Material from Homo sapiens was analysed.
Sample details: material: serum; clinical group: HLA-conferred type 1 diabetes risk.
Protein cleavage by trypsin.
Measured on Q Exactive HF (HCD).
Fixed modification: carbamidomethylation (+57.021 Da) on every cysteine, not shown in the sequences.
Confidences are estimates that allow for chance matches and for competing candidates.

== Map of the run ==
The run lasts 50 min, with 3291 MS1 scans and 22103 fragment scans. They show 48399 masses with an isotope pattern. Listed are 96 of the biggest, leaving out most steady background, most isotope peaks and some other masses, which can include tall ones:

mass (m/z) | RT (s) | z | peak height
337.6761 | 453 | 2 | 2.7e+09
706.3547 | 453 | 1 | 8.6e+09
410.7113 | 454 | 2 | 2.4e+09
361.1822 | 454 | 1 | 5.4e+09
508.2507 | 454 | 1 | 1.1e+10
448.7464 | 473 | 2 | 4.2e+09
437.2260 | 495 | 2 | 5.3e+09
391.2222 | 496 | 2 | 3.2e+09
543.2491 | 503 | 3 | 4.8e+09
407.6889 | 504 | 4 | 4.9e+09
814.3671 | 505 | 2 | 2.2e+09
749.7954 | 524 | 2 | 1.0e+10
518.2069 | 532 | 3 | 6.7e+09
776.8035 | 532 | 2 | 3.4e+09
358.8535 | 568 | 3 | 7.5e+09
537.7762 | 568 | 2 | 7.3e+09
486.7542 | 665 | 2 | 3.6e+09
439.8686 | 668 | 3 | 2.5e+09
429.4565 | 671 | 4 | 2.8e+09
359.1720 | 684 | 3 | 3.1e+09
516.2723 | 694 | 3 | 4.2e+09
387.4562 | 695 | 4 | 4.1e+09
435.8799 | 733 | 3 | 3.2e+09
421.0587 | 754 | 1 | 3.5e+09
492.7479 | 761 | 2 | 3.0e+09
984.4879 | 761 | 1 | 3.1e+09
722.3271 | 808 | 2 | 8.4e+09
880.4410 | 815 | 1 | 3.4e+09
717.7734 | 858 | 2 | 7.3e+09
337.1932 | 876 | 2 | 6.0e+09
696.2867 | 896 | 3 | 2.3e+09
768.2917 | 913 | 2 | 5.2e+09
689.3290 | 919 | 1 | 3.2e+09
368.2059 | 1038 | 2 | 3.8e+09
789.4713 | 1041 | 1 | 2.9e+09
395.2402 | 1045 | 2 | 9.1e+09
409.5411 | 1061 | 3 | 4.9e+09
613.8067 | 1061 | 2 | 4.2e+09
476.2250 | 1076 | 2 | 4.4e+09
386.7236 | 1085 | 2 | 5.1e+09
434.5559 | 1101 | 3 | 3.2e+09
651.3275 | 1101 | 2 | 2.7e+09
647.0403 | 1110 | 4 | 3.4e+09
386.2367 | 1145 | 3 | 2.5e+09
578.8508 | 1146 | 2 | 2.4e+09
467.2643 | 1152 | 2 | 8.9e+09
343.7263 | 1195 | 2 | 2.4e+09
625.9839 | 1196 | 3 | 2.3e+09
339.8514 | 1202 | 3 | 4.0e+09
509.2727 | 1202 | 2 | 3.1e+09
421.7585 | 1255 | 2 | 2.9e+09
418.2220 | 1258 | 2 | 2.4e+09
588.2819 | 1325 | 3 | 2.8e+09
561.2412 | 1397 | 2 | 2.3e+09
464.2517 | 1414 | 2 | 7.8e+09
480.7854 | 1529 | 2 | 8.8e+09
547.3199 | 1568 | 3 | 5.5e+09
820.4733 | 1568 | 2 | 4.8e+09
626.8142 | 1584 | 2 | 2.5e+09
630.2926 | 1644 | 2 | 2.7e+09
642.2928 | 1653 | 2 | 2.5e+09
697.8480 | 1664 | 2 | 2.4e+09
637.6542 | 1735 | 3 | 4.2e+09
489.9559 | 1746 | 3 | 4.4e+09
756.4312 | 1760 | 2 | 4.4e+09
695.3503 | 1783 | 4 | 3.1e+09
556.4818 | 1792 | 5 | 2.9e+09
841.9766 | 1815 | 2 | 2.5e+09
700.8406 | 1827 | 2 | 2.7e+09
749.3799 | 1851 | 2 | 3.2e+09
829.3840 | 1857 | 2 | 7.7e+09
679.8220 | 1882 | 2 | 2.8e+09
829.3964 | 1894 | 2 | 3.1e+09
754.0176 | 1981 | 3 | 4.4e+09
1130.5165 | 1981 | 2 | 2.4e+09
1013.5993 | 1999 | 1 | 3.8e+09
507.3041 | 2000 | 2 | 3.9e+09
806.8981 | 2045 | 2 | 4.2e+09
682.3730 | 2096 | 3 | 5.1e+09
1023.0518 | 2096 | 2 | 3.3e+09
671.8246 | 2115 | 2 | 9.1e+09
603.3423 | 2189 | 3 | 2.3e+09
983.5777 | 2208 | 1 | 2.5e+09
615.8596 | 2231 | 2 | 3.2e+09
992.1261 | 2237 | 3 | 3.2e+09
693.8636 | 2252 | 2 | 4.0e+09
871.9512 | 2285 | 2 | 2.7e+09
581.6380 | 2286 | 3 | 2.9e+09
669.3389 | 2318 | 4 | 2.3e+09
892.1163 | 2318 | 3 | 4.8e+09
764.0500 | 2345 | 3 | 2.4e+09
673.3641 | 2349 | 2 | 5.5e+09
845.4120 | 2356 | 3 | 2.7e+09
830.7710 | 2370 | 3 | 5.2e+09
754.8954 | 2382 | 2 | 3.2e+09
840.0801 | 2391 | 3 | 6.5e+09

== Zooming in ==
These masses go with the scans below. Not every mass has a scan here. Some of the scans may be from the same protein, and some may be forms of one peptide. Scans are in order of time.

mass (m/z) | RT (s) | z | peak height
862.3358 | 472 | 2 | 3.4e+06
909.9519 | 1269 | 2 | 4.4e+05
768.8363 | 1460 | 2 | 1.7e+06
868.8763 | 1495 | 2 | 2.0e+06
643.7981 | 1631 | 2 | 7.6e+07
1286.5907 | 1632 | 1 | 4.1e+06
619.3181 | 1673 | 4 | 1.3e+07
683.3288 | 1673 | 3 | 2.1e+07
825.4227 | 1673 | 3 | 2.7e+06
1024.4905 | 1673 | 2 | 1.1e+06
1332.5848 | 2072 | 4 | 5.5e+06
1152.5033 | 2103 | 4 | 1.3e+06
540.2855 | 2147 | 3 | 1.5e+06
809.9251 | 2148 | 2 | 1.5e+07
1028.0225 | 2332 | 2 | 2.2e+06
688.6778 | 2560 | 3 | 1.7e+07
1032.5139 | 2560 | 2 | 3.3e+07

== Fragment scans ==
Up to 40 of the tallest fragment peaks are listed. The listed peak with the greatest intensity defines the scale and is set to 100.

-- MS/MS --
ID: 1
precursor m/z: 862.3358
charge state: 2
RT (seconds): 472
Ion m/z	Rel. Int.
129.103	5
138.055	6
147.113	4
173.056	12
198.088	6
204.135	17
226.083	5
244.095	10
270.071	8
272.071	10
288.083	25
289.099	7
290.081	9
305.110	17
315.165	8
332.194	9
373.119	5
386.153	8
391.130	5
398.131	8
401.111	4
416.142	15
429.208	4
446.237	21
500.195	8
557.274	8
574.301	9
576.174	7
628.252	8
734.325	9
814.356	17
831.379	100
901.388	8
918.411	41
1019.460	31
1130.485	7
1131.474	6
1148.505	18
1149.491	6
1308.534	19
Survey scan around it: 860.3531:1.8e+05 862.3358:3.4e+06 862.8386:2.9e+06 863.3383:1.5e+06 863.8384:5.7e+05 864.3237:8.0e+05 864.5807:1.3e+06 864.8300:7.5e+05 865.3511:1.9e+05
Best hit: DGDQCETSPCQNQGK (99%)
Source protein: Coagulation factor X (F10, P00742)
Ion assignments: y7 at 831.379 | y8 at 918.411 | y9 at 1019.460 | b3 at 288.083 | y4 at 446.237 | y11 at 1308.534 | y10 at 1148.505 | y7-NH3 at 814.356 | y2 at 204.135 | b4 at 416.142 | b2 at 173.056 | internal-CE-H2O at 272.071 | internal-DQ at 244.095 | y5 at 574.301 | y6 at 734.325 | y3 at 332.194 | internal-CE at 290.081 | internal-PCQNQ at 628.252 | internal-PCQ at 386.153 | y5-NH3 at 557.274 | internal-PCQN at 500.195 | b3-H2O at 270.071 | y8-NH3 at 901.388 | y3-NH3 at 315.165 | b4-H2O at 398.131 | y10-H2O at 1130.485 | b5 at 576.174 | internal-QC at 289.099 | y10-NH3 at 1131.474 | y1-H2O at 129.103 | internal-CET at 391.130 | internal-CET-H2O at 373.119 | y1 at 147.113 | y4-NH3 at 429.208

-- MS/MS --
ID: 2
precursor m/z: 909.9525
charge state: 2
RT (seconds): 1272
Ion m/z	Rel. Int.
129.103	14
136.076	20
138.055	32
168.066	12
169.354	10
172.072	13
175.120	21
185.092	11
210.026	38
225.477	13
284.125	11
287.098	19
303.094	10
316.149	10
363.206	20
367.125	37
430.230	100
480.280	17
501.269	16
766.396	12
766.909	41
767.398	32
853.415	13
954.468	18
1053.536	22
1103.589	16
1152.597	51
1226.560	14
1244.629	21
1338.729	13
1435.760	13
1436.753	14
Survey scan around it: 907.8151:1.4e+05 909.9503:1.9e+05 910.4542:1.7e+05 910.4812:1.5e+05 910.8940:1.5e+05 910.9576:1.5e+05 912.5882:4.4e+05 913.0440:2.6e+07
Best hit: (carb)-QDPPSVVVTSHQAPGEK (80%)
Source protein: Zinc-alpha-2-glycoprotein (AZGP1, P25311), if the peptide is right
Ion assignments: y4 at 430.230 | y11 at 1152.597 | y15^2 at 766.909 | b3-NH3 at 367.125 | b10 at 1053.536 | b2 at 287.098 | y9 at 954.468 | internal-PPSVV at 480.280 | y5 at 501.269 | y14 isotope at 1436.753 | y1-H2O at 129.103 | y14 at 1435.760 | b1 at 172.072 | y8 at 853.415 | y7 at 766.396 | internal-PS at 185.092 | internal-PGE at 284.125 | y3-NH3 at 316.149

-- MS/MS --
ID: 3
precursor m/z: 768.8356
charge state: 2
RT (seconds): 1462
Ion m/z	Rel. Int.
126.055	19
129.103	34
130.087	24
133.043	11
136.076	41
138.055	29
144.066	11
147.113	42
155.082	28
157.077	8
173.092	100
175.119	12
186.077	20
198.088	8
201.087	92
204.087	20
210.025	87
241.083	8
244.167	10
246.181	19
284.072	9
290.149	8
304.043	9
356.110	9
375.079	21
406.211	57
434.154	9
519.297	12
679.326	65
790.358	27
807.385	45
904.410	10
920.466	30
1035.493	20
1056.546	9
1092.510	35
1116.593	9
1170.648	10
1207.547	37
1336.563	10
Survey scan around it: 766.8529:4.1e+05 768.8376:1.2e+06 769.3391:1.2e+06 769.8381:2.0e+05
Best hit: AEEDGDLQCLCVK (99%)
Source protein: Platelet factor 4 (PF4, P02776) (or a close relative)
Ion assignments: a2 at 173.092 | b2 at 201.087 | y5 at 679.326 | y3 at 406.211 | y6 at 807.385 | y1 at 147.113 | y10 at 1207.547 | y9 at 1092.510 | y1-H2O at 129.103 | y7 at 920.466 | y6-NH3 at 790.358 | y1-NH3 at 130.087 | y8 at 1035.493 | y2 at 246.181 | y4 at 519.297 | C(cam) immonium at 133.043 | internal-CLC at 434.154

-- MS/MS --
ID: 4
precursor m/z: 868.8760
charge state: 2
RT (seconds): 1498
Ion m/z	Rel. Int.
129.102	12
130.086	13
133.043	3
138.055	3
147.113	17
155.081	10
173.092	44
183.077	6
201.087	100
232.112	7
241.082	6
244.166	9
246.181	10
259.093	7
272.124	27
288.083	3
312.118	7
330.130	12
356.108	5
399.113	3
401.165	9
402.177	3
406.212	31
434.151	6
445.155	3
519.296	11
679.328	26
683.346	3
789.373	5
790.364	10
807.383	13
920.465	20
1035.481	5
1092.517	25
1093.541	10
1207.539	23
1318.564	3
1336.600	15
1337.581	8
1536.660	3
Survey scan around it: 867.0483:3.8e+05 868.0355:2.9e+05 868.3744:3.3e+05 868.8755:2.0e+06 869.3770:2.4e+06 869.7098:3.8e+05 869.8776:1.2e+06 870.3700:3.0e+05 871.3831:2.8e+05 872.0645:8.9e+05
Relative to scan 3, the neutral mass is about 200.08 Da heavier. The peaks in common include scan 3's y2, y3, y4, y5, y6, y7, y9 and y10.
Best hit: AEAEEDGDLQCLCVK (99%)
Source protein: Platelet factor 4 (PF4, P02776) (or a close relative)
Ion assignments: b2 at 201.087 | a2 at 173.092 | y3 at 406.212 | b3 at 272.124 | y5 at 679.328 | y9 at 1092.517 | y10 at 1207.539 | y7 at 920.465 | y1 at 147.113 | y11 at 1336.600 | y6 at 807.383 | y1-NH3 at 130.086 | internal-EAE at 330.130 | y1-H2O at 129.102 | y4 at 519.296 | y6-NH3 at 790.364 | y2 at 246.181 | b4 at 401.165 | internal-EAE-H2O at 312.118 | internal-EE at 259.093 | b2-H2O at 183.077 | internal-EE-H2O at 241.082 | internal-CLC at 434.151 | C(cam) immonium at 133.043 | y11-H2O at 1318.564 | y13 at 1536.660 | internal-DGD at 288.083 | internal-AEED at 445.155 | internal-LQC at 402.177

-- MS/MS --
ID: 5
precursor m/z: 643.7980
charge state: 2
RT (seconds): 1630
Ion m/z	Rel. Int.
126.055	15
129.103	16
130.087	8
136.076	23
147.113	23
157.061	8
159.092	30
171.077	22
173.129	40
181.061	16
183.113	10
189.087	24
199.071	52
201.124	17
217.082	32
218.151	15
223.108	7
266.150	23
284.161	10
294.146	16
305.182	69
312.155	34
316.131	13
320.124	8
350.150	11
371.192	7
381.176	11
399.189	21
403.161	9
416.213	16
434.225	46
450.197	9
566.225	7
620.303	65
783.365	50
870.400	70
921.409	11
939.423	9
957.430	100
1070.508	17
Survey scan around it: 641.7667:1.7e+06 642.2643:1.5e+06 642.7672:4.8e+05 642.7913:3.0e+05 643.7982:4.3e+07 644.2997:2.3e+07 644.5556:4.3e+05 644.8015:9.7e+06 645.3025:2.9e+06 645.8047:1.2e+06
Best hit: ESLSSYWESAK (99%)
Source protein: Apolipoprotein C-II (APOC2, P02655)
Ion assignments: y8 at 957.430 | y7 at 870.400 | y3 at 305.182 | y5 at 620.303 | b2-H2O at 199.071 | y6 at 783.365 | y4 at 434.225 | b3-H2O at 312.155 | b2 at 217.082 | W immonium at 159.092 | a2 at 189.087 | Y immonium at 136.076 | y1 at 147.113 | b4-H2O at 399.189 | y9 at 1070.508 | y2-NH3 at 201.124 | y1-H2O at 129.103 | y4-H2O at 416.213 | y2 at 218.151 | internal-WE at 316.131 | internal-YW at 350.150 | y8-H2O at 939.423 | internal-WES at 403.161 | y1-NH3 at 130.087 | internal-SYWE at 566.225

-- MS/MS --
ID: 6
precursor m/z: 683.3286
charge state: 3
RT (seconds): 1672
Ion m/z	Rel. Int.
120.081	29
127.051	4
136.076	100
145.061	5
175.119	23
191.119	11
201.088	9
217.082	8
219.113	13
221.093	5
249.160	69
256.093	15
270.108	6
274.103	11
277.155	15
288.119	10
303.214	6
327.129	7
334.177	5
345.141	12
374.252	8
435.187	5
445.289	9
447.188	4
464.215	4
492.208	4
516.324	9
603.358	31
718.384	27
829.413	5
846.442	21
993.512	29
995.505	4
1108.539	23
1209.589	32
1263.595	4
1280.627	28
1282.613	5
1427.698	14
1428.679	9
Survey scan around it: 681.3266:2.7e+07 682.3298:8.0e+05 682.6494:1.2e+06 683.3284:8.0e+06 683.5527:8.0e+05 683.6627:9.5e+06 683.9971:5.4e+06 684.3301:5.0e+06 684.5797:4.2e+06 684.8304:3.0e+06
Best hit: LYGSEAFATDFQDSAAAK(fo)K (90%)
Source protein: Alpha-1-antichymotrypsin (SERPINA3, P01011)
Ion assignments: Y immonium at 136.076 | a2 at 249.160 | y11 at 1209.589 | y6 at 603.358 | F immonium at 120.081 | y9 at 993.512 | y12 at 1280.627 | y7 at 718.384 | y10 at 1108.539 | y8 at 846.442 | b2 at 277.155 | y13 at 1427.698 | internal-AF at 219.113 | internal-AF-CO at 191.119 | internal-EA at 201.088 | y5 at 516.324 | y8-NH3 at 829.413 | internal-GS at 145.061 | internal-YG at 221.093 | b3 at 334.177 | internal-GS-H2O at 127.051 | y12-NH3 at 1263.595

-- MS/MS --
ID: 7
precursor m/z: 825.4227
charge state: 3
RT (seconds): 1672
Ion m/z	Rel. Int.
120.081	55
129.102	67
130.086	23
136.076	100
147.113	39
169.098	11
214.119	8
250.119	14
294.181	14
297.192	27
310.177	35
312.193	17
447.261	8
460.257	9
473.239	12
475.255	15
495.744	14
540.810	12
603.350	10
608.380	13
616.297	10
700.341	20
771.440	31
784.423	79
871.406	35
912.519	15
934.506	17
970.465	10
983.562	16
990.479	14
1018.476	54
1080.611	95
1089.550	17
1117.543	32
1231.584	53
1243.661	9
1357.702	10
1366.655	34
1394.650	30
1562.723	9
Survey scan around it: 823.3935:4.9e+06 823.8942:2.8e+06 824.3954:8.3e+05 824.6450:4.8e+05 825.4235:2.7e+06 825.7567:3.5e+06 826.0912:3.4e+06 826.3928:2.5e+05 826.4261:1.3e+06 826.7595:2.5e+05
Best hit: FPSRPDNGFVNYPAKPTLYYK (99%)
Source protein: Beta-2-glycoprotein 1 (APOH, P02749)
Ion assignments: Y immonium at 136.076 | y9 at 1080.611 | y6 at 784.423 | y1-H2O at 129.102 | F immonium at 120.081 | b9 at 1018.476 | b11 at 1231.584 | y1 at 147.113 | y2 at 310.177 | b8 at 871.406 | a12 at 1366.655 | b10 at 1117.543 | b12 at 1394.650 | internal-PAK at 297.192 | y1-NH3 at 130.086 | b6 at 700.341 | a10 at 1089.550 | internal-PTL at 312.193 | y8 at 983.562 | y7 at 912.519 | internal-PTLY at 475.255 | internal-PTL-H2O at 294.181 | a9 at 990.479 | internal-PAKPTL at 608.380 | y9^2 at 540.810 | y3 at 473.239 | internal-PA at 169.098 | b11^2 at 616.297 | y10 at 1243.661 | internal-YPAK at 460.257 | internal-VN at 214.119

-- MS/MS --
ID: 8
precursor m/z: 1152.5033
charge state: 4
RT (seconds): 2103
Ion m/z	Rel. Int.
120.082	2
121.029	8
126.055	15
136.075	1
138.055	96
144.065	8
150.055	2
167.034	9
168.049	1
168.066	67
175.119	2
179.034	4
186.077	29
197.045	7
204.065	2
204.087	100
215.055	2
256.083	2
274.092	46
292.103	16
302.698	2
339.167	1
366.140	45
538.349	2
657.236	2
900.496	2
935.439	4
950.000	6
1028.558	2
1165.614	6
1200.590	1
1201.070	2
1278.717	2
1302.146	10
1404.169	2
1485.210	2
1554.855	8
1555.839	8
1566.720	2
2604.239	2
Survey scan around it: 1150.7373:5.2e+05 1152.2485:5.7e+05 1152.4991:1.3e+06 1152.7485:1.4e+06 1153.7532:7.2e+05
Best hit: FN(HexNAc4Hex5NeuAc2)LTETSEAEIHQSFQHLLR with an M+2 precursor (90%)
Source protein: Alpha-1-antichymotrypsin (SERPINA3, P01011)
Ion assignments: ox HexNAc at 204.087 | ox HexNAc fragment at 138.055 | ox HexNAc-2H2O at 168.066 | ox NeuAc-H2O at 274.092 | ox HexHexNAc at 366.140 | ox HexNAc-H2O at 186.077 | ox NeuAc at 292.103 | Y1^2 at 1302.146 | ox HexNAc fragment at 144.065 | y9 at 1165.614 | ox HexHexNAcNeuAc at 657.236 | y8 at 1028.558 | y4 at 538.349 | y10 at 1278.717 | F immonium at 120.082 | y7 at 900.496 | y1 at 175.119 | Y0^2 at 1200.590

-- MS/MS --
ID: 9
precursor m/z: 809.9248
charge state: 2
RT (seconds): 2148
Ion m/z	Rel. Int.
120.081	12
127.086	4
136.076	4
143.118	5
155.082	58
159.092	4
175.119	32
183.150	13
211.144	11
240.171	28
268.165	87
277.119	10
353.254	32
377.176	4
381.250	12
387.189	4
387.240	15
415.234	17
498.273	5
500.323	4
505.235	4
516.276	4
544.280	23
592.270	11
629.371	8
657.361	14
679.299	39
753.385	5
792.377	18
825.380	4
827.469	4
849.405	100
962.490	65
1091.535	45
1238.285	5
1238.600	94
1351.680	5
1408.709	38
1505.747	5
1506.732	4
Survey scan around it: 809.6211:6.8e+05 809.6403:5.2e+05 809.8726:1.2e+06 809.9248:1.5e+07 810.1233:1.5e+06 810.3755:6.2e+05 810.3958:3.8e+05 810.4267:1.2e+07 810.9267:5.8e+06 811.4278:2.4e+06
Best hit: IPGIFELGISSQSDR (99%)
Source protein: Complement component C8 beta chain (C8B, P07358)
Ion assignments: y8 at 849.405 | y11 at 1238.600 | b3 at 268.165 | y9 at 962.490 | internal-PG at 155.082 | y10 at 1091.535 | y6 at 679.299 | y13 at 1408.709 | a4 at 353.254 | y1 at 175.119 | a3 at 240.171 | internal-PGIFE at 544.280 | y7 at 792.377 | internal-PGIF at 415.234 | b6 at 657.361 | a2 at 183.150 | b4 at 381.250 | F immonium at 120.081 | y5 at 592.270 | b2 at 211.144 | internal-FE at 277.119 | y14 at 1505.747 | y12 at 1351.680 | y14^2 at 753.385 | y4 at 505.235 | y3 at 377.176 | b8 at 827.469 | internal-PG-CO at 127.086

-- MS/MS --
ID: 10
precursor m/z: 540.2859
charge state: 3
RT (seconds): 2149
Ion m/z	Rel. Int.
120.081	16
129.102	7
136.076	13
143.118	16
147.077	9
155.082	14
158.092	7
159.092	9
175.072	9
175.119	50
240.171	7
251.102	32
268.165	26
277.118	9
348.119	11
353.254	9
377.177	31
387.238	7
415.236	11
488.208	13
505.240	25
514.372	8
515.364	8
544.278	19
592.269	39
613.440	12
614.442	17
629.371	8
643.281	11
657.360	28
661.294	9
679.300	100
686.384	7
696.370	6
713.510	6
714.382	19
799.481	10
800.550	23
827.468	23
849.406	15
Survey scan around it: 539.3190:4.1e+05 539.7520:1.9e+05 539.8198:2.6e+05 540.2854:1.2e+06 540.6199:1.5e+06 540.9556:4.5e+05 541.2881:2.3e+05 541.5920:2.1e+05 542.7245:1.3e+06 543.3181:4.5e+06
The same neutral mass as scan 9, in a different charge state and at about the same time. Recurring here: that scan's b6, b8, y1, y3, y4, y5, y6 and y8.
Best hit: IPGIFELGISSQSDR (99%)
Source protein: Complement component C8 beta chain (C8B, P07358)
Ion assignments: y6 at 679.300 | y1 at 175.119 | y5 at 592.269 | y3 at 377.177 | b6 at 657.360 | b3 at 268.165 | y4 at 505.240 | b8 at 827.468 | internal-PGIFE at 544.278 | F immonium at 120.081 | y8 at 849.406 | internal-PG at 155.082 | y4-NH3 at 488.208 | internal-PGIF at 415.236 | y6-H2O at 661.294 | internal-SS at 175.072 | internal-FE at 277.118 | internal-SS-CO at 147.077 | a3 at 240.171 | y1-NH3 at 158.092

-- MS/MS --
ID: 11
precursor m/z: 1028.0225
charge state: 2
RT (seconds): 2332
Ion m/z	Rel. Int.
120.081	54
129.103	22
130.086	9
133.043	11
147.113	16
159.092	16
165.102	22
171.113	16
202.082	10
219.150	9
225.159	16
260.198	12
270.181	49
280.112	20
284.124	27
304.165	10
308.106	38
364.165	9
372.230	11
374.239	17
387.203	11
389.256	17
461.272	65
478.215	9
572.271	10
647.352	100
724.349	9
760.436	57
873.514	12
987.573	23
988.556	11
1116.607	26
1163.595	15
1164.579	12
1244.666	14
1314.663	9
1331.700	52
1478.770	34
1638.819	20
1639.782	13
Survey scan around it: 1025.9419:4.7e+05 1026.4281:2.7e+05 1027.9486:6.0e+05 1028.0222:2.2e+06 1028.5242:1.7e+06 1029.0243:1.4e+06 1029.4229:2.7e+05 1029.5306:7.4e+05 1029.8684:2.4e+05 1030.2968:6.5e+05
Best hit: LGVFCFSQENIIWSNLK (99%)
Source protein: Thrombospondin-4 (THBS4, P35443)
Ion assignments: y5 at 647.352 | y4 at 461.272 | y6 at 760.436 | F immonium at 120.081 | y11 at 1331.700 | b3 at 270.181 | internal-FC at 308.106 | y12 at 1478.770 | y9 at 1116.607 | y8 at 987.573 | y1-H2O at 129.103 | internal-FC-CO at 280.112 | y3 at 374.239 | y1 at 147.113 | b2 at 171.113 | W immonium at 159.092 | y10 at 1244.666 | y7 at 873.514 | y2 at 260.198 | internal-IWS at 387.203 | C(cam) immonium at 133.043 | internal-GVF at 304.165 | internal-SN at 202.082 | b6 at 724.349 | y1-NH3 at 130.086 | y11-NH3 at 1314.663

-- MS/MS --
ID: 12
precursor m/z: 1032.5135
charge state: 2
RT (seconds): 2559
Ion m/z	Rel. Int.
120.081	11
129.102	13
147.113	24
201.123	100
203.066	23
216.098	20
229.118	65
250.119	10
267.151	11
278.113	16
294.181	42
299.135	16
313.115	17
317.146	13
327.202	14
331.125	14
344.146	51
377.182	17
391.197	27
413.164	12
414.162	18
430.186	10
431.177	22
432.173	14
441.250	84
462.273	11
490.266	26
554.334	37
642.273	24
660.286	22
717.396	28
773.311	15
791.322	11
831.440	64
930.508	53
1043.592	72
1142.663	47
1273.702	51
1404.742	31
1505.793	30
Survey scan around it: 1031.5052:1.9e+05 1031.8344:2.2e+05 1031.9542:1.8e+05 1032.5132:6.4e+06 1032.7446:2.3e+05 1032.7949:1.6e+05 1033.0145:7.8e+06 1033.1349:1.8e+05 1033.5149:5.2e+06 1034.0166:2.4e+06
Best hit: DLDSQTMMVLVNYIFFK (99%)
Source protein: Alpha-1-antichymotrypsin (SERPINA3, P01011)
Ion assignments: a2 at 201.123 | y3 at 441.250 | y8 at 1043.592 | b2 at 229.118 | y6 at 831.440 | y7 at 930.508 | b3 at 344.146 | y10 at 1273.702 | y9 at 1142.663 | y2 at 294.181 | y4 at 554.334 | y11 at 1404.742 | y12 at 1505.793 | y5 at 717.396 | internal-NYI at 391.197 | internal-LVNY at 490.266 | y1 at 147.113 | b6-H2O at 642.273 | internal-DS at 203.066 | b4 at 431.177 | b6 at 660.286 | internal-SQ at 216.098 | internal-VNY at 377.182 | internal-DSQ-H2O at 313.115 | internal-SQT-H2O at 299.135 | internal-NY at 278.113 | b7-H2O at 773.311 | internal-DSQT at 432.173 | internal-DSQ at 331.125 | internal-LVN at 327.202 | y1-H2O at 129.102 | internal-SQT at 317.146 | b4-H2O at 413.164 | b7 at 791.322 | F immonium at 120.081 | internal-NY-CO at 250.119

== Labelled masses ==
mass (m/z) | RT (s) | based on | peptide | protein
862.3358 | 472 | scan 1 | DGDQCETSPCQNQGK | F10
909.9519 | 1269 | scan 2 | (carb)-QDPPSVVVTSHQAPGEK (uncertain) | AZGP1, if the peptide is right
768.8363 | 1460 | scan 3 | AEEDGDLQCLCVK | PF4 (or a close relative)
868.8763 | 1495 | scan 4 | AEAEEDGDLQCLCVK | PF4 (or a close relative)
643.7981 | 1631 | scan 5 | ESLSSYWESAK | APOC2
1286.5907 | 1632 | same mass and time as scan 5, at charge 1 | ESLSSYWESAK | APOC2
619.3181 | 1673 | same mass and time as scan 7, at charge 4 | FPSRPDNGFVNYPAKPTLYYK | APOH
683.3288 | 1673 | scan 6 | LYGSEAFATDFQDSAAAK(fo)K | SERPINA3
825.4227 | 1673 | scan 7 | FPSRPDNGFVNYPAKPTLYYK | APOH
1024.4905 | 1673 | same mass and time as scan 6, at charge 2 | LYGSEAFATDFQDSAAAK(fo)K | SERPINA3
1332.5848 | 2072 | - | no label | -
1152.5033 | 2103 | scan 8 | FN(HexNAc4Hex5NeuAc2)LTETSEAEIHQSFQHLLR with an M+2 precursor | SERPINA3
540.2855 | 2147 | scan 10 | IPGIFELGISSQSDR | C8B
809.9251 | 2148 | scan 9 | IPGIFELGISSQSDR | C8B
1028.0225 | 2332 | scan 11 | LGVFCFSQENIIWSNLK | THBS4
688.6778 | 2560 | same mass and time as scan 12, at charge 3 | DLDSQTMMVLVNYIFFK | SERPINA3
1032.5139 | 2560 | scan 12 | DLDSQTMMVLVNYIFFK | SERPINA3

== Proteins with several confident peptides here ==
- Scans 3 and 4: 2 peptides of Platelet factor 4 (PF4, P02776). These scans cover residues 31-45 of its 101 residues. Each could also come from a close relative.
- Scans 6, 8 and 12: 3 peptides of Alpha-1-antichymotrypsin (SERPINA3, P01011). These scans cover residues 105-124, 160-178 and 198-214 of its 423 residues.